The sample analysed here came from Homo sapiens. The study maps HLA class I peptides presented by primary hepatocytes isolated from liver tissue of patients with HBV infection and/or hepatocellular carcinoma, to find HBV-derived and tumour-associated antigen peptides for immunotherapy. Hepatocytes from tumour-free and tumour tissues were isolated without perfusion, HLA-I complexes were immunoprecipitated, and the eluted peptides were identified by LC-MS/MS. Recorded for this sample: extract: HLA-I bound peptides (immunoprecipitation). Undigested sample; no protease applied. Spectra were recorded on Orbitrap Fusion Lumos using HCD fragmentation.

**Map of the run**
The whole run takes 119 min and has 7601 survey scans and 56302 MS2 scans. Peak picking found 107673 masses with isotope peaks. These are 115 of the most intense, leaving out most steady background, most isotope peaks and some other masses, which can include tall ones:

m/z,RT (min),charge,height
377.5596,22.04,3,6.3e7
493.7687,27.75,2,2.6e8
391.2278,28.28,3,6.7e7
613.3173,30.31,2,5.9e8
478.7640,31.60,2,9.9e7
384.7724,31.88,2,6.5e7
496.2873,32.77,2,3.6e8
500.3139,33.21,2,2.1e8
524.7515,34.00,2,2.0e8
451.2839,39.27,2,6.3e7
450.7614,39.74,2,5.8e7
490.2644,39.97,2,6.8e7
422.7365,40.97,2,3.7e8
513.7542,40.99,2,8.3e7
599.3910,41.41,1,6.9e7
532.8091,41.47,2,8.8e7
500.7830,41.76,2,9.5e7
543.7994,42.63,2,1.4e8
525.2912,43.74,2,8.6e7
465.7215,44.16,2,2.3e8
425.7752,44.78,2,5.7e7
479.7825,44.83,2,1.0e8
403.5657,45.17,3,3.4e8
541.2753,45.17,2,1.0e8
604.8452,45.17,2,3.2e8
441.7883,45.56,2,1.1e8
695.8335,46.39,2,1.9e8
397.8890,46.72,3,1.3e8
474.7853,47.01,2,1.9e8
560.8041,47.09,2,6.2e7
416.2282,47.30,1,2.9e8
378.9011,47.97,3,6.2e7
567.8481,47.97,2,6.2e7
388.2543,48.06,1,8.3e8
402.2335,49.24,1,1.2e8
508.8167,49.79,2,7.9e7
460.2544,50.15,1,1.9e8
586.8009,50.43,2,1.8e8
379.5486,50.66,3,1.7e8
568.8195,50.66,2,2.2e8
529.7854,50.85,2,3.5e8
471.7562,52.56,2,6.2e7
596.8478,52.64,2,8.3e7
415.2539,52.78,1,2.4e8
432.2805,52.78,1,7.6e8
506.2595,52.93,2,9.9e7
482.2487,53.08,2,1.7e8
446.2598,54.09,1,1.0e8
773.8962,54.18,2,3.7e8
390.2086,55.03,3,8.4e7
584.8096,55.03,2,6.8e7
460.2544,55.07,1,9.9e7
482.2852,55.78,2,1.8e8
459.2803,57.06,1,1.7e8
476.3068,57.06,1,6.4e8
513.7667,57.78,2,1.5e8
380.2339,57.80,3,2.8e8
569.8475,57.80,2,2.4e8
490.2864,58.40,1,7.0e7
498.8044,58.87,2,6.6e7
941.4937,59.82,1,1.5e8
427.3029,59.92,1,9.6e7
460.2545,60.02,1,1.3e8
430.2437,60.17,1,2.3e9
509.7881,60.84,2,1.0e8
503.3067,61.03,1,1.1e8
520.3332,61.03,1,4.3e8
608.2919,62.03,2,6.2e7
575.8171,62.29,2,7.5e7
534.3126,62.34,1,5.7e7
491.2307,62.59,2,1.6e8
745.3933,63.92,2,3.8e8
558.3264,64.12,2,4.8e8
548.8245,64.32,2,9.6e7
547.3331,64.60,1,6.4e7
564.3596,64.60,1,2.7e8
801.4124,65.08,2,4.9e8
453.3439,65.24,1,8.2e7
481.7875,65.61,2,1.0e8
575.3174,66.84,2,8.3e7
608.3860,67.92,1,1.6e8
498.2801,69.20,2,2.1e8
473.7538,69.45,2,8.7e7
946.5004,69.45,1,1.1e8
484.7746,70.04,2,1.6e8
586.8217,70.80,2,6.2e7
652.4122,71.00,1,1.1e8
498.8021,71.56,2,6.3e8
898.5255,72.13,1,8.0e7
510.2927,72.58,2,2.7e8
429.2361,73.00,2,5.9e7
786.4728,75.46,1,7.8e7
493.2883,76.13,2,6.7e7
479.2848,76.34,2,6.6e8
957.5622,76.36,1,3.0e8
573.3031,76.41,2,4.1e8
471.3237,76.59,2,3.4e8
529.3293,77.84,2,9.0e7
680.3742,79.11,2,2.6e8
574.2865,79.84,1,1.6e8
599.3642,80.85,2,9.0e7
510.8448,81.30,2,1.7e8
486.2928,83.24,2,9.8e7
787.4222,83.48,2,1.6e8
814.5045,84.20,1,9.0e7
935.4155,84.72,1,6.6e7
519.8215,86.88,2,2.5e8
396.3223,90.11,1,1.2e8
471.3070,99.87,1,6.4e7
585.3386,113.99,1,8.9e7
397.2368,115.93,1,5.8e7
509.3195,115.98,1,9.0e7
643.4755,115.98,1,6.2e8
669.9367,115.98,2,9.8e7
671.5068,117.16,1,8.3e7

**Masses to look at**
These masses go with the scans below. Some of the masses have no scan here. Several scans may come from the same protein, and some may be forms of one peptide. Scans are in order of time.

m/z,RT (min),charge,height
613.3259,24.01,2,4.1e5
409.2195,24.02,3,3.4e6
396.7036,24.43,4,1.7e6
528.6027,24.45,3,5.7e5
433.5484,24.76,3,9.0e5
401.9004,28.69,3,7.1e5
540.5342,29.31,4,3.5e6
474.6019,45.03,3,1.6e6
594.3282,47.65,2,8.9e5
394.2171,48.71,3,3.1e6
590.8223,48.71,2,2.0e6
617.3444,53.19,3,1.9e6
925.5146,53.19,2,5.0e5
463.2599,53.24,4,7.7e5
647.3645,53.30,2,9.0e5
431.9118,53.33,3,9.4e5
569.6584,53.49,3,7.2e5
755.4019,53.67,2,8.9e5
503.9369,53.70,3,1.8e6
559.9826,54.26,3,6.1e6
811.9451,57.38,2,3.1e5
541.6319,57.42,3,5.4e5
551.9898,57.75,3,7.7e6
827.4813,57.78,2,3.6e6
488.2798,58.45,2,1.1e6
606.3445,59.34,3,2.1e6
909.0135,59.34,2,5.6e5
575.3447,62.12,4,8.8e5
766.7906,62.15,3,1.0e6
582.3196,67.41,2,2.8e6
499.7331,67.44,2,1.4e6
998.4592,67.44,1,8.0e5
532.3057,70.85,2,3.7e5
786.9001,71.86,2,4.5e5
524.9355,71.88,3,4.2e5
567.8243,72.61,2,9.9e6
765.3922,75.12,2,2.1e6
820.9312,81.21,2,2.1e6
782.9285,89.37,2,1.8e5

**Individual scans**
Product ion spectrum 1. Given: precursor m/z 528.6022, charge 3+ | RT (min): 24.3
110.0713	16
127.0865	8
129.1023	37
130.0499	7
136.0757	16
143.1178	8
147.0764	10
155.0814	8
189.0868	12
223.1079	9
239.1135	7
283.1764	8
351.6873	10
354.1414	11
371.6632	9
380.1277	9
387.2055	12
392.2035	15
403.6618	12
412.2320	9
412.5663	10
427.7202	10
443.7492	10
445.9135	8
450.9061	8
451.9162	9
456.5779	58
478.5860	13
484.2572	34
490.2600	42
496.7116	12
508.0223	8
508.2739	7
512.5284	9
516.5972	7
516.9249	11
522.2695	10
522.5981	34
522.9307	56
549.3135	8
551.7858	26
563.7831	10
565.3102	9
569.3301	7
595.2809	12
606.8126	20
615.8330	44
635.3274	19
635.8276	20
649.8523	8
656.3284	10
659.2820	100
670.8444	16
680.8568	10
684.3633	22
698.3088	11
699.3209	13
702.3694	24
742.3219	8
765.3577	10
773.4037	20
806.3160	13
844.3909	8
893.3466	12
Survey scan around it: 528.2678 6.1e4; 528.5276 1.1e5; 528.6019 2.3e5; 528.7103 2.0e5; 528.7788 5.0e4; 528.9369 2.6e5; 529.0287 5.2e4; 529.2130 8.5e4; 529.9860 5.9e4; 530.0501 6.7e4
Peak annotations: {"y(4)": 565.3102, "y(5)": 702.3694, "y(5)++": 351.6873, "y(6)": 773.4037, "y(6)++": 387.2055, "y(7)++": 443.7492, "y(8)++": 508.2739, "y(9)++": 551.7858, "y(10)++": 615.8330, "y(11)++": 684.3633, "y(11)+++": 456.5779, "y(12)+++": 490.2600, "b(3)": 354.1414, "b(6)": 698.3088, "a(2)": 189.0868, "parent-H2O+++": 522.5981, "parent-NH3+++": 522.9307, "int. HRFK": 569.3301, "imm(H)": 110.0713}
Suggested sequence: DTHKSEIAHRFKD
Match confidence: 99%
Source protein: Albumin (ALB, P02769, Bos taurus), a common contaminant

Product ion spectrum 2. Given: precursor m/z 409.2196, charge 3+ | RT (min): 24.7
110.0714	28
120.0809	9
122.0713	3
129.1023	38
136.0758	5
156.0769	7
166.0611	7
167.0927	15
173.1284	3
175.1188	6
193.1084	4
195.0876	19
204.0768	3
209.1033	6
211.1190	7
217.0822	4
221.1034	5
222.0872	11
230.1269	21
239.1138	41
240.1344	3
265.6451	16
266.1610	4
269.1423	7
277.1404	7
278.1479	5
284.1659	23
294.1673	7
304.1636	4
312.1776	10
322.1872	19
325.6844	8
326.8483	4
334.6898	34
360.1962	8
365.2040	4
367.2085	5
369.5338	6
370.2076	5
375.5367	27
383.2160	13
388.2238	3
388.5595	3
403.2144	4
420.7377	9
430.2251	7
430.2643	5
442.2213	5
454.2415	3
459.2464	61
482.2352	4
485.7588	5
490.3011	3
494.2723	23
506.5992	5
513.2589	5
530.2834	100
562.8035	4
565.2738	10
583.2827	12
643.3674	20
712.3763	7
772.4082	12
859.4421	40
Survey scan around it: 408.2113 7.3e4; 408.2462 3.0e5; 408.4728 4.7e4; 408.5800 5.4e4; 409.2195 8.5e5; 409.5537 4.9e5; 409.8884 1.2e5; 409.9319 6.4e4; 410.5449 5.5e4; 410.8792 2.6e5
Peak annotations: {"y(2)": 322.1872, "y(3)": 459.2464, "y(3)++": 230.1269, "y(4)": 530.2834, "y(4)++": 265.6451, "y(5)": 643.3674, "y(6)": 772.4082, "y(7)": 859.4421, "y(7)++": 430.2251, "y(8)++": 494.2723, "y(9)++": 562.8035, "y(9)+++": 375.5367, "b(2)": 239.1138, "b(3)": 367.2085, "b(4)": 454.2415, "b(5)": 583.2827, "y(3)-NH3": 442.2213, "y(4)-NH3": 513.2589, "y(8)-NH3++": 485.7588, "b(2)-H2O": 221.1034, "b(5)-H2O": 565.2738, "a(2)": 211.1190, "parent-H2O+++": 403.2144, "int. AH": 209.1033, "int. SE": 217.0822, "int. HK": 266.1610, "int. HR": 294.1673, "int. AHR": 365.2040, "int. HKSE": 482.2352, "imm(H)": 110.0714, "imm(F)": 120.0809}
Suggested sequence: THKSEIAHRF
Match confidence: 99%
Source protein: Albumin (ALB, P02769, Bos taurus), a common contaminant

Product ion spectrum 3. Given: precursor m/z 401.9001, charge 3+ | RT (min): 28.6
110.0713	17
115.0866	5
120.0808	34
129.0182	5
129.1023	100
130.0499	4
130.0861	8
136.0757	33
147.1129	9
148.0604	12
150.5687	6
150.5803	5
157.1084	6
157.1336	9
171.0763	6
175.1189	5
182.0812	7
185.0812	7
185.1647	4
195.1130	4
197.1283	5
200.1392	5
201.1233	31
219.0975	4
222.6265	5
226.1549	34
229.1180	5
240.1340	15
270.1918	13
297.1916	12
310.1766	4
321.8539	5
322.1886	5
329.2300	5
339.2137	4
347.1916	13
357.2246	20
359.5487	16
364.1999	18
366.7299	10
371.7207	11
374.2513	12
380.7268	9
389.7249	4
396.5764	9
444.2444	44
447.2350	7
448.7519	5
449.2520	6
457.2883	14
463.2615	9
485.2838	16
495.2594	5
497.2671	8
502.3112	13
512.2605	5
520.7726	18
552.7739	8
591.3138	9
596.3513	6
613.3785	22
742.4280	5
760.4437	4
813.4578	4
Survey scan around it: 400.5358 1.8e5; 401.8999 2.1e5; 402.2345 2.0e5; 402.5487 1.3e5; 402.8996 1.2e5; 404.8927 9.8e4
Peak annotations: {"y(1)": 148.0604, "y(2)": 219.0975, "y(3)": 347.1916, "y(4)": 444.2444, "y(4)++": 222.6265, "y(5)": 591.3138, "b(2)": 270.1918, "b(3)": 357.2246, "b(4)": 485.2838, "b(5)": 613.3785, "b(6)": 760.4437, "b(6)++": 380.7268, "y(1)-H2O": 130.0499, "b(3)-H2O": 339.2137, "b(5)-NH3": 596.3513, "b(6)-H2O++": 371.7207, "a(3)": 329.2300, "a(4)": 457.2883, "int. PKA": 297.1916, "imm(F)": 120.0808}
Suggested sequence: RLSQKFPKAE
Match confidence: 99%
Source protein: Albumin (ALB, P02769, Bos taurus), a common contaminant

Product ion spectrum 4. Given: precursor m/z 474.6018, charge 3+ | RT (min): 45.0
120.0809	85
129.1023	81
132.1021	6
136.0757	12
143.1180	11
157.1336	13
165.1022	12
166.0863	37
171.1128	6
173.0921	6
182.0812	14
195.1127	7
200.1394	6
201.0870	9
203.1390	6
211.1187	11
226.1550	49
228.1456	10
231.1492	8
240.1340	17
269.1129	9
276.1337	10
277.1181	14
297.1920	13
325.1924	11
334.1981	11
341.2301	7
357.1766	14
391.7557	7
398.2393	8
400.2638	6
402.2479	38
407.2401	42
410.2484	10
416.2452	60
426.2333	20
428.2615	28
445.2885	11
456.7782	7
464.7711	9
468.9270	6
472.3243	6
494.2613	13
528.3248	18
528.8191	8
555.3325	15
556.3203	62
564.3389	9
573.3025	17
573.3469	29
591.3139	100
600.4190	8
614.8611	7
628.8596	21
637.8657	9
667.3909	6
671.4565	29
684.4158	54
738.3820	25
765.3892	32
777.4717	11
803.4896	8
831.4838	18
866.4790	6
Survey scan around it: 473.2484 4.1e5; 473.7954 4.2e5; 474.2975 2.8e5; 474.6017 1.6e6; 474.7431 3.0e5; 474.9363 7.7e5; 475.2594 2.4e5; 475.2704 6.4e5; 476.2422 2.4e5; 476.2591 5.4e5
Peak annotations: {"y(1)": 166.0863, "y(4)": 494.2613, "y(5)": 591.3139, "y(6)": 738.3820, "y(7)": 866.4790, "b(2)": 228.1456, "b(3)": 341.2301, "b(4)": 428.2615, "b(5)": 556.3203, "b(6)": 684.4158, "b(7)": 831.4838, "b(7)++": 416.2452, "b(8)++": 464.7711, "b(9)++": 528.8191, "b(10)++": 564.3389, "b(11)++": 628.8596, "y(2)-H2O": 277.1181, "y(5)-H2O": 573.3025, "b(2)-NH3": 211.1187, "b(4)-H2O": 410.2484, "b(6)-NH3": 667.3909, "b(6)-NH3++": 334.1981, "b(7)-H2O++": 407.2401, "b(10)-H2O++": 555.3325, "a(4)": 400.2638, "a(5)": 528.3248, "a(7)": 803.4896, "parent-NH3+++": 468.9270, "int. AE-CO": 173.0921, "int. KA": 200.1394, "int. AE": 201.0870, "int. PK": 226.1550, "int. PKA": 297.1920, "int. PKAE": 426.2333, "imm(F)": 120.0809}
Suggested sequence: ARLSQKFPKAEF
Match confidence: 99%
Source protein: Albumin (ALB, P02769, Bos taurus), a common contaminant

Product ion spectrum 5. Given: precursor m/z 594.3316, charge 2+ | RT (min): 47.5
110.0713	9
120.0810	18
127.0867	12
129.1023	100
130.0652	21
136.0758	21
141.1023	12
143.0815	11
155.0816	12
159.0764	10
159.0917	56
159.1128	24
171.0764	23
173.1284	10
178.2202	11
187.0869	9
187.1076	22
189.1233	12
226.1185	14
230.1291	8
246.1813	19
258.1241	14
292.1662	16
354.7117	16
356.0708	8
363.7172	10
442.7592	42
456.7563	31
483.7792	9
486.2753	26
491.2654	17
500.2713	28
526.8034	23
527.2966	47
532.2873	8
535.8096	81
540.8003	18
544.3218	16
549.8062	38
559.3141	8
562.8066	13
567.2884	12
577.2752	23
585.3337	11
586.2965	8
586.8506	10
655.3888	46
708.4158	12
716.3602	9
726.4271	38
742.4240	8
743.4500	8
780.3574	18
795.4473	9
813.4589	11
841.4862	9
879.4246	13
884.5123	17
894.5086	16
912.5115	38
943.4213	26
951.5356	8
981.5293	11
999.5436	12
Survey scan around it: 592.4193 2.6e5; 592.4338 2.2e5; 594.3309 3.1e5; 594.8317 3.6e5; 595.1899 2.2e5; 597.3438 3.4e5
Peak annotations: {"y(2)": 189.1233, "b(5)": 527.2966, "b(6)": 655.3888, "b(7)": 726.4271, "b(7)++": 363.7172, "b(8)": 912.5115, "b(8)++": 456.7563, "b(9)": 999.5436, "b(9)++": 500.2713, "b(10)++": 549.8062, "b(7)-H2O": 708.4158, "b(7)-H2O++": 354.7117, "b(9)-H2O": 981.5293, "b(9)-H2O++": 491.2654, "b(10)-H2O++": 540.8003, "a(2)": 159.0764, "a(8)": 884.5123, "imm(W)": 159.0917}
Suggested sequence: GERALKAWSVA
Match confidence: 99%
Source protein: Albumin (ALB, P02769, Bos taurus), a common contaminant

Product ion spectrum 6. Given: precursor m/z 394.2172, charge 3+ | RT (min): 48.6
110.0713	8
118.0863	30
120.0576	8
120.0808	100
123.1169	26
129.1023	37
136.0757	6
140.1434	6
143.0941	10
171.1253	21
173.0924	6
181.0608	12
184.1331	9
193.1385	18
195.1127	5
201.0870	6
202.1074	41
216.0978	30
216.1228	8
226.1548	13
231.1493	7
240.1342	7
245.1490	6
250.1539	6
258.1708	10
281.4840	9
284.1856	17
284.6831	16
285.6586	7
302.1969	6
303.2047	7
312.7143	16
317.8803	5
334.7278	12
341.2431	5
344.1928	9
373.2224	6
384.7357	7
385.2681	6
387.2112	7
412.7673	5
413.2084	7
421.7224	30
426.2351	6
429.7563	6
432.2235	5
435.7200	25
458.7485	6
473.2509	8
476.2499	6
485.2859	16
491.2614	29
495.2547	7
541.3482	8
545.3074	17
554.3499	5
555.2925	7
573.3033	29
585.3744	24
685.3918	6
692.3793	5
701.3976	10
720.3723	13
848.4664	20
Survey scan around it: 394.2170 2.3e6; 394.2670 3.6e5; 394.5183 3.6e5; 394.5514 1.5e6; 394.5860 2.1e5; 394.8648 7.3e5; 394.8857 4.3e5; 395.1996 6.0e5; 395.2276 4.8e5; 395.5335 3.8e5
Peak annotations: {"y(1)": 118.0863, "b(2)": 216.0978, "b(3)": 344.1928, "b(4)": 491.2614, "b(8)++": 458.7485, "b(4)-H2O": 473.2509, "b(5)-H2O++": 285.6586, "int. KFP": 373.2224, "int. PKAE": 426.2351, "int. KAEF": 476.2499, "int. PKAEF": 573.3033, "imm(F)": 120.0808}
Suggested sequence: SQKFPKAEFV
Match confidence: 98%
Source protein: Albumin (ALB, P02769, Bos taurus), a common contaminant

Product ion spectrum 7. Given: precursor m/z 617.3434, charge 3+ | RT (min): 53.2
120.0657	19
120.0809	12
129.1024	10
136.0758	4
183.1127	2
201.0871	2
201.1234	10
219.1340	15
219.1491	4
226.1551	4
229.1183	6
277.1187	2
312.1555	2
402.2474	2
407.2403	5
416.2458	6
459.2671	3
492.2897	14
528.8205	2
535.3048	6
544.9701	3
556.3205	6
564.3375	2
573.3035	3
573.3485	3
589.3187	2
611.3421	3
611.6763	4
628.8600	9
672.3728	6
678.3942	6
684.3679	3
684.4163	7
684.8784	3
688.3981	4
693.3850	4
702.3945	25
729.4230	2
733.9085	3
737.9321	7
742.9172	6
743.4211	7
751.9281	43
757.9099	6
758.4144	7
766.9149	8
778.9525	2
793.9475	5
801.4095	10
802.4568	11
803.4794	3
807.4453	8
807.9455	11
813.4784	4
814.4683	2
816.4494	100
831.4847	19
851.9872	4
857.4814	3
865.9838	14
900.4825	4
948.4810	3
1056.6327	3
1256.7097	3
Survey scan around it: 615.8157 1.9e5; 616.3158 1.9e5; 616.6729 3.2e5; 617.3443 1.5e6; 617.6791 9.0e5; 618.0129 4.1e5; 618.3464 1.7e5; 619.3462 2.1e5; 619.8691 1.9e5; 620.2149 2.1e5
Against scan 4, this peptide measures about 428.22 Da heavier. The peaks in common include scan 4's b(5), b(6), b(7), b(7)++, b(9)++, b(10)++ and b(11)++.
Peak annotations: {"y(1)": 120.0657, "y(2)": 219.1340, "b(5)": 556.3205, "b(6)": 684.4163, "b(7)": 831.4847, "b(7)++": 416.2458, "b(9)": 1056.6327, "b(9)++": 528.8205, "b(10)++": 564.3375, "b(11)": 1256.7097, "b(11)++": 628.8600, "b(12)++": 702.3945, "b(13)++": 751.9281, "b(14)++": 816.4494, "b(15)++": 865.9838, "y(2)-H2O": 201.1234, "b(7)-H2O": 813.4784, "b(7)-H2O++": 407.2403, "b(12)-H2O++": 693.3850, "b(13)-H2O++": 742.9172, "b(13)-NH3++": 743.4211, "b(14)-H2O++": 807.4453, "parent-H2O+++": 611.3421, "int. AE": 201.0871, "int. PK": 226.1551, "int. VE": 229.1183, "int. EF": 277.1187, "int. PKAEF": 573.3035, "int. PKAEFV": 672.3728, "imm(F)": 120.0809, "parent-H2O+++ iso1": 611.6763, "b(14)-H2O++ iso1": 807.9455}
Suggested sequence: ARLSQKFPKAEFVEVT
Match confidence: 99%
Source protein: Albumin (ALB, P02769, Bos taurus), a common contaminant

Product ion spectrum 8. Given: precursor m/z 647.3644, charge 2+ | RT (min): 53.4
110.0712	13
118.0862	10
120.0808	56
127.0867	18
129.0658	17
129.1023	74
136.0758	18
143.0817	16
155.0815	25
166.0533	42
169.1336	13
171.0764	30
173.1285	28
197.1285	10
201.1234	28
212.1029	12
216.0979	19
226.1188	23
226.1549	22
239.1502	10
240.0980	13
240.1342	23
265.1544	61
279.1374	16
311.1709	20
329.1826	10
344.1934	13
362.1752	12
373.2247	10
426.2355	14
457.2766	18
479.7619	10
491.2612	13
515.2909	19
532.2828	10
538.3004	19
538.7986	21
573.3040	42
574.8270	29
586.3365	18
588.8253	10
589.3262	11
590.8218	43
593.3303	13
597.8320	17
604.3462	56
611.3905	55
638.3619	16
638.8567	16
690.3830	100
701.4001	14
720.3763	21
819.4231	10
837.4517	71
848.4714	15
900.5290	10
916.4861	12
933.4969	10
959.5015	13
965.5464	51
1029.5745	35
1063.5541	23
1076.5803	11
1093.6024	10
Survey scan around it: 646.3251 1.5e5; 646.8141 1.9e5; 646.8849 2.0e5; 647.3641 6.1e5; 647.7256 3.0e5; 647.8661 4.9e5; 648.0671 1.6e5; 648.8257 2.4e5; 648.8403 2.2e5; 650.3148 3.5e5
Relative to scan 6, this peptide measures about 113.08 Da heavier. Shared peaks include scan 6's y(1). Moved by the same mass, divided by the ion's charge: scan 6's b(2) to 329.1826 (b(3) here), b(3) to 457.2766 (b(4) here), b(4) to 604.3462 (b(5) here), b(8)++ to 515.2909 (b(9)++ here).
Peak annotations: {"y(1)": 118.0862, "y(2)": 265.1544, "y(5)": 593.3303, "y(6)": 690.3830, "y(7)": 837.4517, "y(8)": 965.5464, "y(9)": 1093.6024, "y(10)++": 590.8218, "b(2)": 201.1234, "b(3)": 329.1826, "b(4)": 457.2766, "b(5)": 604.3462, "b(6)": 701.4001, "b(8)": 900.5290, "b(9)": 1029.5745, "b(9)++": 515.2909, "b(10)++": 588.8253, "y(9)-NH3": 1076.5803, "y(9)-H2O++": 538.3004, "y(9)-NH3++": 538.7986, "b(3)-H2O": 311.1709, "b(5)-H2O": 586.3365, "a(2)": 173.1285, "parent-H2O++": 638.3619, "parent-NH3++": 638.8567, "int. SQ": 216.0979, "int. PK": 226.1549, "int. SQK": 344.1934, "int. KFP": 373.2247, "int. PKAE": 426.2355, "int. SQKF": 491.2612, "int. PKAEF": 573.3040, "imm(F)": 120.0808, "b(10)++ iso1": 589.3262}
Suggested sequence: LSQKFPKAEFV
Match confidence: 99%
Source protein: Albumin (ALB, P02769, Bos taurus), a common contaminant

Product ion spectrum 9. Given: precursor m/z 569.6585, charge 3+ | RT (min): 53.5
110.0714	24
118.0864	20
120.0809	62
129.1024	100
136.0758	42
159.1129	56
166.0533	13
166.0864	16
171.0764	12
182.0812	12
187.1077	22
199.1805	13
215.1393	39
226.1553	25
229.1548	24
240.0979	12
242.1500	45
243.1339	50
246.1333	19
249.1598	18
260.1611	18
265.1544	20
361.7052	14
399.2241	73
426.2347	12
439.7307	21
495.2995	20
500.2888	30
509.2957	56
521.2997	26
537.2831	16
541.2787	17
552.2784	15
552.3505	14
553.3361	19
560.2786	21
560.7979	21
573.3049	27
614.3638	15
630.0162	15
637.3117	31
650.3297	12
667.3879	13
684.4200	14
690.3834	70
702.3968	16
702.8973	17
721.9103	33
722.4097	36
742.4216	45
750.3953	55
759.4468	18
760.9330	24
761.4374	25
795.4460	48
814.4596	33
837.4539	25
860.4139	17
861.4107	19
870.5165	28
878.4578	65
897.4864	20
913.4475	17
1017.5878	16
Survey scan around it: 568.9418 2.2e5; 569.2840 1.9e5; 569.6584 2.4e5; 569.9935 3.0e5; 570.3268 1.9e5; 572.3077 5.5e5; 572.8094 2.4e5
Compared with scan 8, this peptide measures about 413.24 Da heavier. Shared peaks include scan 8's y(1), y(2), y(6) and y(7). Moved by the same mass, divided by the ion's charge: scan 8's b(2) to 614.3638 (b(6) here), b(3) to 742.4216 (b(7) here), b(4) to 870.5165 (b(8) here), b(5) to 1017.5878 (b(9) here), b(9)++ to 721.9103 (b(13)++ here).
Peak annotations: {"y(1)": 118.0864, "y(2)": 265.1544, "y(6)": 690.3834, "y(7)": 837.4539, "y(13)++": 760.9330, "b(2)": 187.1077, "b(6)": 614.3638, "b(7)": 742.4216, "b(8)": 870.5165, "b(9)": 1017.5878, "b(9)++": 509.2957, "b(13)++": 721.9103, "b(14)++": 795.4460, "b(9)-H2O++": 500.2888, "a(2)": 159.1129, "int. PKAE": 426.2347, "int. PKAEF": 573.3049, "imm(F)": 120.0809, "b(13)++ iso1": 722.4097, "y(13)++ iso1": 761.4374}
Suggested sequence: SVARLSQKFPKAEFV
Match confidence: 99%
Source protein: Albumin (ALB, P02769, Bos taurus), a common contaminant

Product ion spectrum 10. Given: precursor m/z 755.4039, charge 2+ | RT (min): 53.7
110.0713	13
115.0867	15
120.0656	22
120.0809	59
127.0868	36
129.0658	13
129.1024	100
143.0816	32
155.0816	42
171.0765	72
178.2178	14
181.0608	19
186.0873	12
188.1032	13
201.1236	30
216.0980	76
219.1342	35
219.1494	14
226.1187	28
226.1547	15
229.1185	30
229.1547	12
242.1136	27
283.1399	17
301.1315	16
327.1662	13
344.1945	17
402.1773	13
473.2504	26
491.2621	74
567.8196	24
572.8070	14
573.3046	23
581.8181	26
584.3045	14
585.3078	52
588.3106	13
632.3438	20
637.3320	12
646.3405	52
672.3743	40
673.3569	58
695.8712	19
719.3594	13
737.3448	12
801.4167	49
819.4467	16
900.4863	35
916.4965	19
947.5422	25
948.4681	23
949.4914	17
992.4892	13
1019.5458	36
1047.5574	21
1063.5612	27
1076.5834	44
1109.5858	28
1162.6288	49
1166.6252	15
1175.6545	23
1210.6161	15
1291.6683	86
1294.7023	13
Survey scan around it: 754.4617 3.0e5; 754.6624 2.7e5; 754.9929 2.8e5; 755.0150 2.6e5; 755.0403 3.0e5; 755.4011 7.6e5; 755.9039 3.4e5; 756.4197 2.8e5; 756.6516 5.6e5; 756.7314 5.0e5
Relative to scan 6, this peptide measures about 329.16 Da heavier. Shared peaks include scan 6's b(2), b(3) and b(4).
Peak annotations: {"y(1)": 120.0656, "y(2)": 219.1342, "y(9)": 1019.5458, "y(10)": 1166.6252, "y(11)": 1294.7023, "b(2)": 216.0980, "b(3)": 344.1945, "b(4)": 491.2621, "b(5)": 588.3106, "b(8)": 916.4965, "b(9)": 1063.5612, "b(10)": 1162.6288, "b(10)++": 581.8181, "b(11)": 1291.6683, "b(11)++": 646.3405, "b(12)++": 695.8712, "y(2)-H2O": 201.1236, "b(3)-NH3": 327.1662, "b(4)-H2O": 473.2504, "b(10)-H2O++": 572.8070, "b(10)-NH3++": 573.3046, "b(11)-H2O++": 637.3320, "a(2)": 188.1032, "int. PK": 226.1547, "int. VE": 229.1185, "int. PKAEFV": 672.3743, "imm(F)": 120.0809}
Suggested sequence: SQKFPKAEFVEVT
Match confidence: 99%
Source protein: Albumin (ALB, P02769, Bos taurus), a common contaminant

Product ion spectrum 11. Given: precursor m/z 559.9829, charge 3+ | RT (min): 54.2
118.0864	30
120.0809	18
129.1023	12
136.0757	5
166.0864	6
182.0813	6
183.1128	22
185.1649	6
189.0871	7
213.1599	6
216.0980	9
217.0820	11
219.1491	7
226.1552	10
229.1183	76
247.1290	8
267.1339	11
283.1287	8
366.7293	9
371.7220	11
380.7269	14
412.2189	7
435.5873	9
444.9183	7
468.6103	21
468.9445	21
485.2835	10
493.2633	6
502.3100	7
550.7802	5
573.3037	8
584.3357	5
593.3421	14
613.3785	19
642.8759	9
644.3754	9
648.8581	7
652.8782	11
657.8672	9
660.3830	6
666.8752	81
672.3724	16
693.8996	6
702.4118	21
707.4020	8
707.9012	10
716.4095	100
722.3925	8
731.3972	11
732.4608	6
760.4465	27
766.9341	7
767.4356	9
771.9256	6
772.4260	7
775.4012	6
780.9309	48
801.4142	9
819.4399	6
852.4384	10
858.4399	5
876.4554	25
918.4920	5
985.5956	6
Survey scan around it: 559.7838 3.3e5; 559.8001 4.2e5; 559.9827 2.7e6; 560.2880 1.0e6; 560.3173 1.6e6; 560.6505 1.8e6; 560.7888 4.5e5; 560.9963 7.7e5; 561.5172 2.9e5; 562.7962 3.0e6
Compared with scan 3, this peptide measures about 474.25 Da heavier. The peaks in common include that scan's b(4), b(5), b(6) and b(6)++. Shifted by that mass: scan 3's y(4) to 918.4920 (y(8) here).
Peak annotations: {"y(1)": 118.0864, "y(2)": 247.1290, "y(4)": 493.2633, "y(8)": 918.4920, "b(4)": 485.2835, "b(5)": 613.3785, "b(6)": 760.4465, "b(6)++": 380.7269, "b(8)": 985.5956, "b(10)++": 593.3421, "b(11)++": 666.8752, "b(12)++": 716.4095, "b(13)++": 780.9309, "y(2)-H2O": 229.1183, "b(6)-H2O++": 371.7220, "b(10)-H2O++": 584.3357, "b(11)-H2O++": 657.8672, "b(12)-H2O++": 707.4020, "b(12)-NH3++": 707.9012, "b(13)-H2O++": 771.9256, "int. SQ": 216.0980, "int. PK": 226.1552, "int. PKAEF": 573.3037, "int. PKAEFV": 672.3724, "imm(F)": 120.0809, "b(13)-H2O++ iso1": 772.4260}
Suggested sequence: RLSQKFPKAEFVEV
Match confidence: 99%
Source protein: Albumin (ALB, P02769, Bos taurus), a common contaminant

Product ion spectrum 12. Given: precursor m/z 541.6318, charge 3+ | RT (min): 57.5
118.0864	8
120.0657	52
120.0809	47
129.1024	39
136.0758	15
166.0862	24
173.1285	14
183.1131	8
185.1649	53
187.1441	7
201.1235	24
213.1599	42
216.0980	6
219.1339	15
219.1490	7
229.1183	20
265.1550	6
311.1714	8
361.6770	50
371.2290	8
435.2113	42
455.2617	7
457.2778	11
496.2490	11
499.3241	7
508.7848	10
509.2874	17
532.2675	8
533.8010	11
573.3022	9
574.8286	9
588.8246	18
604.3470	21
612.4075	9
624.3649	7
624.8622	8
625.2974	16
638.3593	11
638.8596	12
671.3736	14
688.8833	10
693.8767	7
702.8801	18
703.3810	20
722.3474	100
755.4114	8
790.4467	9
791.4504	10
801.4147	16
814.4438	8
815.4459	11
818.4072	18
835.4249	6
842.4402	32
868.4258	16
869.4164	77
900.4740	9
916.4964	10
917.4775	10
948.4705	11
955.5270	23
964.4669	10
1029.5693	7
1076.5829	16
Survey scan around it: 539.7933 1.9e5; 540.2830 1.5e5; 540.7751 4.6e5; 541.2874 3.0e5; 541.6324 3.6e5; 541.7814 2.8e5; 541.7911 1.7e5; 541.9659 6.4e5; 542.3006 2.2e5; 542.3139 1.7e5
Compared with scan 10, the neutral mass is about 113.08 Da heavier. The peaks in common include scan 10's y(1) and y(2). Shifted by that mass, divided by the ion's charge: scan 10's b(3) to 457.2778 (b(4) here), b(4) to 604.3470 (b(5) here), b(8) to 1029.5693 (b(9) here), b(10)++ to 638.3593 (b(11)++ here), b(11)++ to 702.8801 (b(12)++ here).
Peak annotations: {"y(1)": 120.0657, "y(2)": 219.1339, "b(2)": 201.1235, "b(4)": 457.2778, "b(5)": 604.3470, "b(9)": 1029.5693, "b(10)++": 588.8246, "b(11)++": 638.3593, "b(12)++": 702.8801, "b(2)-H2O": 183.1131, "b(3)-H2O": 311.1714, "b(12)-H2O++": 693.8767, "a(2)": 173.1285, "int. PKAEF": 573.3022, "imm(F)": 120.0809, "b(11)++ iso1": 638.8596, "b(12)++ iso1": 703.3810}
Suggested sequence: LSQKFPKAEFVEVT
Match confidence: 99%
Source protein: Albumin (ALB, P02769, Bos taurus), a common contaminant
Probable second peptide in the scan: VIFPEGTRY/2 at m/z 541.29, with b(2) 213.1599, y(4) 496.2490, y(5) 625.2974, y(6) 722.3474, y(7) 869.4164

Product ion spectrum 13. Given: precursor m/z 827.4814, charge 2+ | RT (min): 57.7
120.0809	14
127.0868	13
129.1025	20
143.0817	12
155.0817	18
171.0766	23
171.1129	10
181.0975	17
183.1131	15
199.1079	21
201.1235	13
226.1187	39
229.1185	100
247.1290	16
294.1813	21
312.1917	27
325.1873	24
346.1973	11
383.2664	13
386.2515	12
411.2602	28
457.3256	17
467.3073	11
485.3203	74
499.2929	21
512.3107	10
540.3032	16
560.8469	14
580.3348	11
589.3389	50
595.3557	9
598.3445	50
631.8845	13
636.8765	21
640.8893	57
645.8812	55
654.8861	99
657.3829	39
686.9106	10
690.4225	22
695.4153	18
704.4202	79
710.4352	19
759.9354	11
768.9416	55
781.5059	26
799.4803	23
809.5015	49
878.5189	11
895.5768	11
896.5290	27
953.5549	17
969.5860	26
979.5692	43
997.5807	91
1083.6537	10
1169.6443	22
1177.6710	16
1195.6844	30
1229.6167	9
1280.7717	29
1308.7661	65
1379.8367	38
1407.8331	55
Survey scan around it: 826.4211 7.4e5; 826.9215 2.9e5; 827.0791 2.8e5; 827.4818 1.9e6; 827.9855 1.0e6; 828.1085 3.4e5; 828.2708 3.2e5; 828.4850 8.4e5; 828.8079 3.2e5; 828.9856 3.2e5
Peak annotations: {"y(2)": 247.1290, "y(3)": 346.1973, "y(6)": 657.3829, "y(11)": 1169.6443, "b(3)": 386.2515, "b(4)": 485.3203, "b(6)": 710.4352, "b(7)": 809.5015, "b(8)": 896.5290, "b(9)": 997.5807, "b(9)++": 499.2929, "b(11)": 1195.6844, "b(11)++": 598.3445, "b(12)": 1308.7661, "b(12)++": 654.8861, "b(13)": 1407.8331, "b(13)++": 704.4202, "b(14)++": 768.9416, "y(2)-H2O": 229.1185, "b(4)-H2O": 467.3073, "b(8)-H2O": 878.5189, "b(9)-H2O": 979.5692, "b(11)-H2O": 1177.6710, "b(11)-H2O++": 589.3389, "b(12)-H2O++": 645.8812, "b(13)-H2O++": 695.4153, "b(14)-H2O++": 759.9354, "a(4)": 457.3256, "a(7)": 781.5059, "a(9)": 969.5860, "a(12)": 1280.7717, "a(13)": 1379.8367, "int. TP-CO": 171.1129, "int. TP-H2O": 181.0975, "int. TP": 199.1079, "int. PQ": 226.1187, "int. PTL-H2O": 294.1813, "int. PTL": 312.1917, "int. VPQ": 325.1873, "int. PTLV": 411.2602, "int. PTLVE": 540.3032}
Suggested sequence: TRKVPQVSTPTLVEV
Match confidence: 99%
Source protein: Albumin (ALB, P02769, Bos taurus), a common contaminant

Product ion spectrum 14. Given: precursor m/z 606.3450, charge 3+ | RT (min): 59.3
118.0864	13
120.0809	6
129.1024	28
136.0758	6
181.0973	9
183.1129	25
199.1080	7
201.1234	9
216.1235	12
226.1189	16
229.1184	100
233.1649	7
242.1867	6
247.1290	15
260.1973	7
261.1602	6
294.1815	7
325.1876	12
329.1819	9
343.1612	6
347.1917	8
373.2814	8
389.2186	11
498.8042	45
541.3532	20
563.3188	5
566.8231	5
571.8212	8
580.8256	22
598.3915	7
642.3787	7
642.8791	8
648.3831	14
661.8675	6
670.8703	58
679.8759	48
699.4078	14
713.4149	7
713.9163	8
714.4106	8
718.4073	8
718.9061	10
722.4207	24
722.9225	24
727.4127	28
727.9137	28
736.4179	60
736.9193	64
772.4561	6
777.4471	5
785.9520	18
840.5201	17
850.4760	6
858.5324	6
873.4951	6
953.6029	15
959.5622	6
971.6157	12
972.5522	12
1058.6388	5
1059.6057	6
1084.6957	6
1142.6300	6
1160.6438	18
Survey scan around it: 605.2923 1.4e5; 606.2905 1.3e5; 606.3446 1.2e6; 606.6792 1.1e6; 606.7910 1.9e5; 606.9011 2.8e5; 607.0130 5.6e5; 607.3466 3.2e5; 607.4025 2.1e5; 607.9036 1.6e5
Against scan 13, this peptide measures about 163.06 Da heavier. Recurring here: scan 13's y(2). Shifted by that mass, divided by the ion's charge: that scan's b(4) to 648.3831 (b(5) here), b(6) to 873.4951 (b(7) here), b(8) to 1059.6057 (b(9) here), b(9) to 1160.6438 (b(10) here), b(9)++ to 580.8256 (b(10)++ here).
Peak annotations: {"y(1)": 118.0864, "y(2)": 247.1290, "b(5)": 648.3831, "b(7)": 873.4951, "b(9)": 1059.6057, "b(10)": 1160.6438, "b(10)++": 580.8256, "b(12)++": 679.8759, "b(13)++": 736.4179, "b(14)++": 785.9520, "b(15)++": 850.4760, "y(2)-H2O": 229.1184, "b(10)-H2O": 1142.6300, "b(10)-H2O++": 571.8212, "b(12)-H2O++": 670.8703, "int. TP-H2O": 181.0973, "int. TP": 199.1080, "int. PQ": 226.1189, "int. VPQ": 325.1876, "imm(Y)": 136.0758, "b(13)++ iso1": 736.9193}
Suggested sequence: YTRKVPQVSTPTLVEV
Match confidence: 99%
Source protein: Albumin (ALB, P02769, Bos taurus), a common contaminant

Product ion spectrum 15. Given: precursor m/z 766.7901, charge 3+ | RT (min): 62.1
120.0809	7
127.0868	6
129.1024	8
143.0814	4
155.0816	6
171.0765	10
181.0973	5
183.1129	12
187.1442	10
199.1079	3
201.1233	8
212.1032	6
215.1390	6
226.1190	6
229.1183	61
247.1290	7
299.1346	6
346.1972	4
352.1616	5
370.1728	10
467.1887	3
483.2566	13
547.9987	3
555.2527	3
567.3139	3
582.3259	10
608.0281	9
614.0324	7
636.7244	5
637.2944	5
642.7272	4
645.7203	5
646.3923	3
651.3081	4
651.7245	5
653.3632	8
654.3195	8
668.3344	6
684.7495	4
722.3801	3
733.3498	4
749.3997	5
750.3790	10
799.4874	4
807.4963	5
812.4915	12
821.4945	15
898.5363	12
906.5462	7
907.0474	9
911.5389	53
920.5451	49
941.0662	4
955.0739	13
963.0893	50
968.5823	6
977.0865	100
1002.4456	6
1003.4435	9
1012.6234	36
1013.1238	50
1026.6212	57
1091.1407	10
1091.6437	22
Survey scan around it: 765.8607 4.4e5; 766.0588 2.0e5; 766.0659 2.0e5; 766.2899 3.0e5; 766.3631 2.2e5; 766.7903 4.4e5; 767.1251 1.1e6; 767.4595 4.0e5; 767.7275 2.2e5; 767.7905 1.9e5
Compared with scan 14, the neutral mass is about 481.34 Da heavier. The peaks in common include scan 14's y(2). Moved by the same mass, divided by the ion's charge: scan 14's b(10)++ to 821.4945 (b(14)++ here), b(12)++ to 920.5451 (b(16)++ here), b(13)++ to 977.0865 (b(17)++ here), b(14)++ to 1026.6212 (b(18)++ here), b(15)++ to 1091.1407 (b(19)++ here).
Peak annotations: {"y(2)": 247.1290, "y(3)": 346.1972, "b(14)++": 821.4945, "b(16)++": 920.5451, "b(17)++": 977.0865, "b(18)++": 1026.6212, "b(19)++": 1091.1407, "y(2)-H2O": 229.1183, "b(14)-H2O++": 812.4915, "b(16)-H2O++": 911.5389, "b(17)-NH3++": 968.5823, "int. TP-H2O": 181.0973, "int. TL-CO": 187.1442, "int. TP": 199.1079, "int. TL": 215.1390, "int. PQ": 226.1190, "b(19)++ iso1": 1091.6437}
Suggested sequence: LIVRYTRKVPQVSTPTLVEV
Match confidence: 90%
Source protein: Albumin (ALB, P02769, Bos taurus), a common contaminant

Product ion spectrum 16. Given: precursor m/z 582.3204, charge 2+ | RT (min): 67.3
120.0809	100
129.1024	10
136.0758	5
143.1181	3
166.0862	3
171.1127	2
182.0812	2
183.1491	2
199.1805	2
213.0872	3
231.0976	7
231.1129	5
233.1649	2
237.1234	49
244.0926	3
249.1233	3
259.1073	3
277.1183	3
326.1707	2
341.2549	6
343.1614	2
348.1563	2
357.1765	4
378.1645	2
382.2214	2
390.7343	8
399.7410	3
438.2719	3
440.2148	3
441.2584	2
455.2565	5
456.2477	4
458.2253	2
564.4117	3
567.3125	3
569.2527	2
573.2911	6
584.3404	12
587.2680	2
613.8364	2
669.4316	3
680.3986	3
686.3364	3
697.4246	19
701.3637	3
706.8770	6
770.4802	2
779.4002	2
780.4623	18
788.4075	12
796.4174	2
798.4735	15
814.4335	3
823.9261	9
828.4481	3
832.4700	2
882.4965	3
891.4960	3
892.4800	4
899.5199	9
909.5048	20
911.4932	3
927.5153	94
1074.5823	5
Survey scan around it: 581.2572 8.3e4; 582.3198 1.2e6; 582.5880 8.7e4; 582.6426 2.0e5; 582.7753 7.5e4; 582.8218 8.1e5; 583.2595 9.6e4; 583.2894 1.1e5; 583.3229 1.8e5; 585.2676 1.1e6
Peak annotations: {"y(2)": 237.1234, "b(3)": 341.2549, "b(5)": 584.3404, "b(6)": 697.4246, "b(7)": 798.4735, "b(7)++": 399.7410, "b(8)": 927.5153, "b(9)": 1074.5823, "y(3)-H2O": 348.1563, "b(4)-NH3": 438.2719, "b(5)-NH3": 567.3125, "b(6)-NH3": 680.3986, "b(7)-H2O": 780.4623, "b(7)-H2O++": 390.7343, "b(8)-H2O": 909.5048, "b(8)-H2O++": 455.2565, "a(6)": 669.4316, "a(7)": 770.4802, "a(8)": 899.5199, "int. TE-H2O": 213.0872, "int. TE": 231.0976, "int. NE": 244.0926, "int. EF-CO": 249.1233, "int. EF-H2O": 259.1073, "int. EF": 277.1183, "int. VNE": 343.1614, "int. NEL": 357.1765, "int. TEF": 378.1645, "int. LVNE": 456.2477, "int. NELT": 458.2253, "imm(F)": 120.0809}
Suggested sequence: KLVNELTEFA
Match confidence: 99%
Source protein: Albumin (ALB, P02769, Bos taurus), a common contaminant

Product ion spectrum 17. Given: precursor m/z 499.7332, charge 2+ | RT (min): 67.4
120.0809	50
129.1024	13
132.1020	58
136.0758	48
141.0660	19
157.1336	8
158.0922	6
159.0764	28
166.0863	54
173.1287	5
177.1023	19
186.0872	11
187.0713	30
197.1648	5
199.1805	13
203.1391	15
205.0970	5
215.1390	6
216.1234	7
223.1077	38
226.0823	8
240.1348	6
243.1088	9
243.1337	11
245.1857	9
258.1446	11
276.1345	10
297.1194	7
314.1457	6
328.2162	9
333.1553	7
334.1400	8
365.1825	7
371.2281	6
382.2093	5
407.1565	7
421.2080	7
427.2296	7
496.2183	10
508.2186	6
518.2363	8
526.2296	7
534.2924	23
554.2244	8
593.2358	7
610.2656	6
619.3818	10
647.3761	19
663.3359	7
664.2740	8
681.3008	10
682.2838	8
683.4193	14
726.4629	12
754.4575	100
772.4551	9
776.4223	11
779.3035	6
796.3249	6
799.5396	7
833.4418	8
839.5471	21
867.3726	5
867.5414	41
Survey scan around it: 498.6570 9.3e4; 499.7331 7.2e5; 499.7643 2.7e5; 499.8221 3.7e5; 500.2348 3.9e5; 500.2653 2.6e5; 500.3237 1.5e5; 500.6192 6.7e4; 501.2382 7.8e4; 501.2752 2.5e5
Peak annotations: {"y(1)": 132.1020, "y(2)": 203.1391, "b(2)": 187.0713, "b(4)": 407.1565, "b(5)": 554.2244, "b(6)": 682.2838, "b(7)": 796.3249, "y(4)-H2O": 427.2296, "b(6)-H2O": 664.2740, "b(7)-NH3": 779.3035, "a(2)": 159.0764, "a(5)": 526.2296, "int. QNA": 314.1457, "int. GFQ": 333.1553, "int. YGFQ": 496.2183, "imm(F)": 120.0809, "imm(Y)": 136.0758}
Suggested sequence: GEYGFQNAL
Match confidence: 99%
Source protein: Albumin (ALB, P02769, Bos taurus), a common contaminant

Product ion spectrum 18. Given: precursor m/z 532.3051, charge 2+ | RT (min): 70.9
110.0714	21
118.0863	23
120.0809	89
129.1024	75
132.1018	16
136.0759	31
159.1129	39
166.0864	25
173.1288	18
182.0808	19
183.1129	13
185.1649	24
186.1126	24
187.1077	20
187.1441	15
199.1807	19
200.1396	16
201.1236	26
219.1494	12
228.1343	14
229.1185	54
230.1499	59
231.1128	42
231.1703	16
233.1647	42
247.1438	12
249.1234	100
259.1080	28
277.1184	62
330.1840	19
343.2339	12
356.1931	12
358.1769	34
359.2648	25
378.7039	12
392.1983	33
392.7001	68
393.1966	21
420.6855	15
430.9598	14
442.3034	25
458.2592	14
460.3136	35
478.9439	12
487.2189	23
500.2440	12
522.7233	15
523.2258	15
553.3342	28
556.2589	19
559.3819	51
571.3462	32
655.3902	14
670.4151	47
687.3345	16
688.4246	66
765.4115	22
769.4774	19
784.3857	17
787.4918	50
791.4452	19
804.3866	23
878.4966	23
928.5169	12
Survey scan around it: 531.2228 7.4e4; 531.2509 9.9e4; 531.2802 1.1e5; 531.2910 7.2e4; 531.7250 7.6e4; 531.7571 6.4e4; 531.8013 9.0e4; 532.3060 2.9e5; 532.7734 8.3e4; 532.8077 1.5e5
Peak annotations: {"y(1)": 118.0863, "y(2)": 231.1703, "y(3)": 359.2648, "y(4)": 460.3136, "y(5)": 559.3819, "y(6)": 688.4246, "y(7)": 787.4918, "b(2)": 277.1184, "y(4)-H2O": 442.3034, "y(6)-H2O": 670.4151, "y(7)-H2O": 769.4774, "b(2)-H2O": 259.1080, "b(3)-H2O": 358.1769, "b(4)-H2O": 487.2189, "b(6)-H2O": 687.3345, "b(8)-H2O": 928.5169, "a(2)": 249.1234, "int. TKL": 343.2339, "int. EVTK": 458.2592, "imm(F)": 120.0809}
Suggested sequence: EFVEVTKLV
Match confidence: 99%
Source protein: Albumin (ALB, P02769, Bos taurus), a common contaminant

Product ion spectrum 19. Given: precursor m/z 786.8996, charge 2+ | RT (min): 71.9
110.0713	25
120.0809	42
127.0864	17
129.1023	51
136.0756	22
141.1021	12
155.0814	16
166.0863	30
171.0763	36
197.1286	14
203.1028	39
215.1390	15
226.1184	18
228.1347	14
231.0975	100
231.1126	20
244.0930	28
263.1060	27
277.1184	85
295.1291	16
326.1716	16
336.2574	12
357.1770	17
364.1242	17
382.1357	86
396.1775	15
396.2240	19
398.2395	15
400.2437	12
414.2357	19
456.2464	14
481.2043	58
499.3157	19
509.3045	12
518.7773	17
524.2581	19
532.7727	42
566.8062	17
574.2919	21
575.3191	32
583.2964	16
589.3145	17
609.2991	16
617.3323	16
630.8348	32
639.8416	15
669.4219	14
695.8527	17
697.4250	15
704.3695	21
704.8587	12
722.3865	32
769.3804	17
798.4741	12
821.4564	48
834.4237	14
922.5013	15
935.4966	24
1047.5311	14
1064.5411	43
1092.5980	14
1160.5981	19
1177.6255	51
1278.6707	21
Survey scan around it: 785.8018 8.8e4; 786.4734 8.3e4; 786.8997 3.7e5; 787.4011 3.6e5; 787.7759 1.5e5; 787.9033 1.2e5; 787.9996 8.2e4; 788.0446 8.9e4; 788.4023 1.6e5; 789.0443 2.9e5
Peak annotations: {"y(1)": 166.0863, "y(2)": 295.1291, "y(3)": 396.1775, "y(9)": 1092.5980, "b(3)": 382.1357, "b(4)": 481.2043, "b(5)": 609.2991, "b(6)": 722.3865, "b(7)": 821.4564, "b(8)": 935.4966, "b(9)": 1064.5411, "b(9)++": 532.7727, "b(10)": 1177.6255, "b(10)++": 589.3145, "b(11)": 1278.6707, "b(11)++": 639.8416, "b(12)++": 704.3695, "y(2)-H2O": 277.1184, "b(3)-H2O": 364.1242, "b(9)-NH3++": 524.2581, "b(10)-NH3": 1160.5981, "b(11)-H2O++": 630.8348, "b(12)-NH3++": 695.8527, "int. LT-H2O": 197.1286, "int. TE-CO": 203.1028, "int. LT": 215.1390, "int. TE": 231.0975, "int. NE": 244.0930, "int. NEL": 357.1770, "int. LVNE": 456.2464, "imm(H)": 110.0713, "imm(F)": 120.0809}
Suggested sequence: DEHVKLVNELTEF
Match confidence: 99%
Source protein: Albumin (ALB, P02769, Bos taurus), a common contaminant

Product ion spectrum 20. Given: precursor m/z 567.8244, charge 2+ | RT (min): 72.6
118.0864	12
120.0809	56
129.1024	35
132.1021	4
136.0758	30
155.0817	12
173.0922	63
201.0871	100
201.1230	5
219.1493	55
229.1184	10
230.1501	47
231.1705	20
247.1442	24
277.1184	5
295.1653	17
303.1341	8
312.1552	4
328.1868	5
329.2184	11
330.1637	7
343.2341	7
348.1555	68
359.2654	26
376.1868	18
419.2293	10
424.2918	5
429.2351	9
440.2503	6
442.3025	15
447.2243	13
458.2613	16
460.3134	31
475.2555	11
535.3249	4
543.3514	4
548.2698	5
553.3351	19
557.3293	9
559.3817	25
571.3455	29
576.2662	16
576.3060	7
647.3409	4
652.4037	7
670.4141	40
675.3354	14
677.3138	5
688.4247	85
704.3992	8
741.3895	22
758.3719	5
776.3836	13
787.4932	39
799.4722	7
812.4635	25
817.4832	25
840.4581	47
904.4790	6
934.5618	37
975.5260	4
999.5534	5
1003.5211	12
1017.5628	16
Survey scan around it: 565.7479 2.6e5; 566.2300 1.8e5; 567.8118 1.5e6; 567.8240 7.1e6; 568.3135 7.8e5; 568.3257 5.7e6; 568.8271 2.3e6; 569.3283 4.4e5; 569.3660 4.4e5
Relative to scan 18, the neutral mass is about 71.04 Da heavier. Recurring here: scan 18's y(1), y(2), y(3), y(4), y(5), y(6) and y(7). Shifted by that mass: that scan's b(2) to 348.1555 (b(3) here).
Peak annotations: {"y(1)": 118.0864, "y(2)": 231.1705, "y(3)": 359.2654, "y(4)": 460.3134, "y(5)": 559.3817, "y(6)": 688.4247, "y(7)": 787.4932, "y(8)": 934.5618, "b(2)": 201.0871, "b(3)": 348.1555, "b(4)": 447.2243, "b(5)": 576.2662, "b(6)": 675.3354, "b(7)": 776.3836, "b(8)": 904.4790, "b(9)": 1017.5628, "y(4)-H2O": 442.3025, "y(6)-H2O": 670.4141, "b(7)-H2O": 758.3719, "b(9)-H2O": 999.5534, "a(2)": 173.0922, "a(4)": 419.2293, "a(5)": 548.2698, "a(6)": 647.3409, "int. VT": 201.1230, "int. FV-CO": 219.1493, "int. VE": 229.1184, "int. TK": 230.1501, "int. FV": 247.1442, "int. EF": 277.1184, "int. EVT-H2O": 312.1552, "int. VEV": 328.1868, "int. VTK": 329.2184, "int. EVT": 330.1637, "int. TKL": 343.2341, "int. EFV": 376.1868, "int. VEVT": 429.2351, "int. EVTK": 458.2613, "int. FVEV": 475.2555, "imm(F)": 120.0809}
Suggested sequence: AEFVEVTKLV
Match confidence: 99%
Source protein: Albumin (ALB, P02769, Bos taurus), a common contaminant

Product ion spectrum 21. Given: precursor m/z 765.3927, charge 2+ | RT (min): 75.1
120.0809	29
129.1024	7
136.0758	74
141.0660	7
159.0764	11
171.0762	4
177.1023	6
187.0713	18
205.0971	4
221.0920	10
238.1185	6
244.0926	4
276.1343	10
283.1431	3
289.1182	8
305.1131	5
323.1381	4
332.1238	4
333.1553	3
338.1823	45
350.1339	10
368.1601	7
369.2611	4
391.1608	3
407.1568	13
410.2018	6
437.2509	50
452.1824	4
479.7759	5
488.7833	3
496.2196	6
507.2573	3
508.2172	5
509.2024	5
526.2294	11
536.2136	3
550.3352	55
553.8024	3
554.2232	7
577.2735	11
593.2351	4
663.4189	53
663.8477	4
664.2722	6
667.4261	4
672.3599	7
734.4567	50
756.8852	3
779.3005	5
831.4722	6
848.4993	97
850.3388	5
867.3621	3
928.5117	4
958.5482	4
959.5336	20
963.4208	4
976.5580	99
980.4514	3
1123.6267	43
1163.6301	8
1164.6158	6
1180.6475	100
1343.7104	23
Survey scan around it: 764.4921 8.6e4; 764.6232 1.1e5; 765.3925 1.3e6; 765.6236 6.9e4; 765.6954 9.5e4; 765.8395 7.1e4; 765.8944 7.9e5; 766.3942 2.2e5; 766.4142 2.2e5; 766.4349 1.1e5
Against scan 17, this peptide measures about 531.32 Da heavier. Shared peaks include scan 17's b(2), b(4) and b(5). Shifted by that mass: that scan's y(1) to 663.4189 (y(5) here), y(2) to 734.4567 (y(6) here).
Peak annotations: {"y(2)": 338.1823, "y(3)": 437.2509, "y(4)": 550.3352, "y(5)": 663.4189, "y(6)": 734.4567, "y(7)": 848.4993, "y(8)": 976.5580, "y(8)++": 488.7833, "y(9)": 1123.6267, "y(10)": 1180.6475, "y(11)": 1343.7104, "y(11)++": 672.3599, "b(2)": 187.0713, "b(3)": 350.1339, "b(4)": 407.1568, "b(5)": 554.2232, "b(8)": 867.3621, "b(9)": 980.4514, "y(7)-NH3": 831.4722, "y(8)-NH3": 959.5336, "y(9)-NH3++": 553.8024, "y(10)-NH3": 1163.6301, "y(11)-NH3++": 663.8477, "b(3)-H2O": 332.1238, "b(5)-H2O": 536.2136, "b(6)-H2O": 664.2722, "b(7)-NH3": 779.3005, "b(8)-NH3": 850.3388, "b(9)-NH3": 963.4208, "a(2)": 159.0764, "a(5)": 526.2294, "parent-NH3++": 756.8852, "int. GF-CO": 177.1023, "int. GF": 205.0971, "int. YG": 221.0920, "int. FQ": 276.1343, "int. GFQ": 333.1553, "int. YGF": 368.1601, "int. IVR": 369.2611, "int. YGFQ": 496.2196, "imm(F)": 120.0809, "imm(Y)": 136.0758}
Suggested sequence: GEYGFQNALIVRY
Match confidence: 99%
Source protein: Albumin (ALB, P02769, Bos taurus), a common contaminant

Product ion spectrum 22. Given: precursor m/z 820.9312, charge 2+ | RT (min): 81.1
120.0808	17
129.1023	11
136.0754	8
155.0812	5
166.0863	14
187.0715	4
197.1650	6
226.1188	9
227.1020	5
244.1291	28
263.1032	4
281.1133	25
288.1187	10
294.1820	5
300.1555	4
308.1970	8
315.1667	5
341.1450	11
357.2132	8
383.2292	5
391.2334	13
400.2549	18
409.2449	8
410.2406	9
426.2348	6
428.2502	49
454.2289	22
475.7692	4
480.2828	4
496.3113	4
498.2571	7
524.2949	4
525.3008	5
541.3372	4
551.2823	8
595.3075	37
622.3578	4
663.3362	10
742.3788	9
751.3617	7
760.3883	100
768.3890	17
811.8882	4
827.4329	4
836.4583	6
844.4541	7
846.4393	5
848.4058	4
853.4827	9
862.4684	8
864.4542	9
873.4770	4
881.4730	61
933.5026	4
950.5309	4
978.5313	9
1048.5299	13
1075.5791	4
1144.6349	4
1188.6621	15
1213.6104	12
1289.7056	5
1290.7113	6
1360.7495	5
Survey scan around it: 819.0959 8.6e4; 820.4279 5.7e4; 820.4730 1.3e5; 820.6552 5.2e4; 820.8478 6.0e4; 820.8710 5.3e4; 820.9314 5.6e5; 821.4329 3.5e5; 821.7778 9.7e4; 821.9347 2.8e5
Peak annotations: {"y(1)": 166.0863, "y(2)": 281.1133, "y(6)": 663.3362, "y(7)": 760.3883, "y(8)": 873.4770, "y(11)": 1213.6104, "b(2)": 244.1291, "b(3)": 315.1667, "b(4)": 428.2502, "b(5)": 525.3008, "b(7)": 768.3890, "b(8)": 881.4730, "b(9)": 978.5313, "b(10)": 1075.5791, "b(11)": 1188.6621, "b(12)": 1289.7056, "b(13)": 1360.7495, "y(2)-H2O": 263.1032, "y(7)-H2O": 742.3788, "b(2)-H2O": 226.1188, "b(2)-NH3": 227.1020, "b(4)-H2O": 410.2406, "b(7)-NH3": 751.3617, "b(8)-NH3": 864.4542, "a(4)": 400.2549, "a(8)": 853.4827, "a(9)": 950.5309, "int. DA": 187.0715, "int. TAD": 288.1187, "int. DAI": 300.1555, "int. LPP": 308.1970, "int. PEN": 341.1450, "int. PLTA": 383.2292, "int. PPLT": 409.2449, "int. IPEN": 454.2289, "int. PPLTA": 480.2828, "int. PLTAD": 498.2571, "int. PENLP": 551.2823, "int. PPLTAD": 595.3075, "imm(F)": 120.0808, "b(12) iso1": 1290.7113}
Suggested sequence: KDAIPENLPPLTADF
Match confidence: 99%
Source protein: Albumin (ALB, P02769, Bos taurus), a common contaminant

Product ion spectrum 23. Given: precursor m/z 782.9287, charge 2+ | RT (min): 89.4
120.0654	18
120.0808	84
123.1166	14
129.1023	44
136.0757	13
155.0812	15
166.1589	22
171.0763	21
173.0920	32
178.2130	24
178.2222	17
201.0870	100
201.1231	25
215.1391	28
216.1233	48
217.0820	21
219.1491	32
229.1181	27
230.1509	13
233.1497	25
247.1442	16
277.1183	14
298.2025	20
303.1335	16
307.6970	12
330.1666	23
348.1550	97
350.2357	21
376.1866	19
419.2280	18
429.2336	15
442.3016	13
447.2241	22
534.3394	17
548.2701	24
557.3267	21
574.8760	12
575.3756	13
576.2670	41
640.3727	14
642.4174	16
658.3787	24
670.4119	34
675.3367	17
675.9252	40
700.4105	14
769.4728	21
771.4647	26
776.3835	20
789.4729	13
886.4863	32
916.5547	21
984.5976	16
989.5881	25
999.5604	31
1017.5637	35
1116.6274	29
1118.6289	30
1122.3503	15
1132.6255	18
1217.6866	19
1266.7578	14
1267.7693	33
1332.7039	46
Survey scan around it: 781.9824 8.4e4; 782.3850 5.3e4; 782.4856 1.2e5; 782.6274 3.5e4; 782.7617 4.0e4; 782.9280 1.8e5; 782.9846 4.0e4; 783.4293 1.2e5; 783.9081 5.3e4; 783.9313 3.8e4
Compared with scan 20, this peptide measures about 430.21 Da heavier. Recurring here: scan 20's b(2), b(3), b(4), b(5), b(6), b(7) and b(9). Shifted by that mass: scan 20's y(3) to 789.4729 (y(7) here), y(5) to 989.5881 (y(9) here), y(6) to 1118.6289 (y(10) here).
Peak annotations: {"y(1)": 120.0654, "y(2)": 233.1497, "y(7)": 789.4729, "y(9)": 989.5881, "y(10)": 1118.6289, "b(2)": 201.0870, "b(3)": 348.1550, "b(4)": 447.2241, "b(5)": 576.2670, "b(6)": 675.3367, "b(7)": 776.3835, "b(9)": 1017.5637, "b(10)": 1116.6274, "b(11)": 1217.6866, "b(12)": 1332.7039, "y(2)-H2O": 215.1391, "y(3)-H2O": 330.1666, "y(7)-H2O": 771.4647, "b(9)-H2O": 999.5604, "a(2)": 173.0920, "a(4)": 419.2280, "a(5)": 548.2701, "int. VT": 201.1231, "int. TD": 217.0820, "int. FV-CO": 219.1491, "int. VE": 229.1181, "int. TK": 230.1509, "int. FV": 247.1442, "int. EF": 277.1183, "int. EFV": 376.1866, "int. VEVT": 429.2336, "int. VTKL": 442.3016, "imm(F)": 120.0808}
Suggested sequence: AEFVEVTKLVTDLT
Match confidence: 99%
Source protein: Albumin (ALB, P02769, Bos taurus), a common contaminant

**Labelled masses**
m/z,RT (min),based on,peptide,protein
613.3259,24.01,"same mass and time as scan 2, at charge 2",THKSEIAHRF,"ALB of Bos taurus, a contaminant"
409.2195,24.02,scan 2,THKSEIAHRF,"ALB of Bos taurus, a contaminant"
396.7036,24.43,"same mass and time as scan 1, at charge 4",DTHKSEIAHRFKD,"ALB of Bos taurus, a contaminant"
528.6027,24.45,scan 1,DTHKSEIAHRFKD,"ALB of Bos taurus, a contaminant"
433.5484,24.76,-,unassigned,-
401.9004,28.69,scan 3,RLSQKFPKAE,"ALB of Bos taurus, a contaminant"
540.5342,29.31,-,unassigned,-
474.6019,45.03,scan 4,ARLSQKFPKAEF,"ALB of Bos taurus, a contaminant"
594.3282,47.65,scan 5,GERALKAWSVA,"ALB of Bos taurus, a contaminant"
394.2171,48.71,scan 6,SQKFPKAEFV,"ALB of Bos taurus, a contaminant"
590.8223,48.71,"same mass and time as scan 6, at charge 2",SQKFPKAEFV,"ALB of Bos taurus, a contaminant"
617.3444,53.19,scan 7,ARLSQKFPKAEFVEVT,"ALB of Bos taurus, a contaminant"
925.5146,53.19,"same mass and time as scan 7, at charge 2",ARLSQKFPKAEFVEVT,"ALB of Bos taurus, a contaminant"
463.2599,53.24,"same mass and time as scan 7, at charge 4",ARLSQKFPKAEFVEVT,"ALB of Bos taurus, a contaminant"
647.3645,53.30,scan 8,LSQKFPKAEFV,"ALB of Bos taurus, a contaminant"
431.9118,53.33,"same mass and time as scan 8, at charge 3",LSQKFPKAEFV,"ALB of Bos taurus, a contaminant"
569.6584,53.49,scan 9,SVARLSQKFPKAEFV,"ALB of Bos taurus, a contaminant"
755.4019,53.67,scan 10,SQKFPKAEFVEVT,"ALB of Bos taurus, a contaminant"
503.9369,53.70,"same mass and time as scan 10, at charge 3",SQKFPKAEFVEVT,"ALB of Bos taurus, a contaminant"
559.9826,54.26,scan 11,RLSQKFPKAEFVEV,"ALB of Bos taurus, a contaminant"
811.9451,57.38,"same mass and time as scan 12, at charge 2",LSQKFPKAEFVEVT,"ALB of Bos taurus, a contaminant"
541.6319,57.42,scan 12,LSQKFPKAEFVEVT,"ALB of Bos taurus, a contaminant"
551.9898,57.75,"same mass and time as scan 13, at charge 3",TRKVPQVSTPTLVEV,"ALB of Bos taurus, a contaminant"
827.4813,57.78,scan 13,TRKVPQVSTPTLVEV,"ALB of Bos taurus, a contaminant"
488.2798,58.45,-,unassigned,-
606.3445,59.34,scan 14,YTRKVPQVSTPTLVEV,"ALB of Bos taurus, a contaminant"
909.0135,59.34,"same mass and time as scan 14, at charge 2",YTRKVPQVSTPTLVEV,"ALB of Bos taurus, a contaminant"
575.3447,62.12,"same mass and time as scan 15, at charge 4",LIVRYTRKVPQVSTPTLVEV,"ALB of Bos taurus, a contaminant"
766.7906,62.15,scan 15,LIVRYTRKVPQVSTPTLVEV,"ALB of Bos taurus, a contaminant"
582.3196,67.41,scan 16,KLVNELTEFA,"ALB of Bos taurus, a contaminant"
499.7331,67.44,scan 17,GEYGFQNAL,"ALB of Bos taurus, a contaminant"
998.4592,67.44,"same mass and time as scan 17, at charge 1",GEYGFQNAL,"ALB of Bos taurus, a contaminant"
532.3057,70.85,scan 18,EFVEVTKLV,"ALB of Bos taurus, a contaminant"
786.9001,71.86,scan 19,DEHVKLVNELTEF,"ALB of Bos taurus, a contaminant"
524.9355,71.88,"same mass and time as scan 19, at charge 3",DEHVKLVNELTEF,"ALB of Bos taurus, a contaminant"
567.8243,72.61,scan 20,AEFVEVTKLV,"ALB of Bos taurus, a contaminant"
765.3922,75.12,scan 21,GEYGFQNALIVRY,"ALB of Bos taurus, a contaminant"
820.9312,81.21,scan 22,KDAIPENLPPLTADF,"ALB of Bos taurus, a contaminant"
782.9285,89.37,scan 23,AEFVEVTKLVTDLT,"ALB of Bos taurus, a contaminant"

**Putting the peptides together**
- Scans 1, 2, 3, 4, 5, 6, 7, 8, 9, 10, 11, 12, 13, 14, 15, 16, 17, 18, 19, 20, 21, 22 and 23: 23 peptides of Albumin (ALB, P02769, Bos taurus), a common contaminant. These scans cover residues 25-37, 61-74, 230-262, 318-332 and 422-449 of its 607 residues.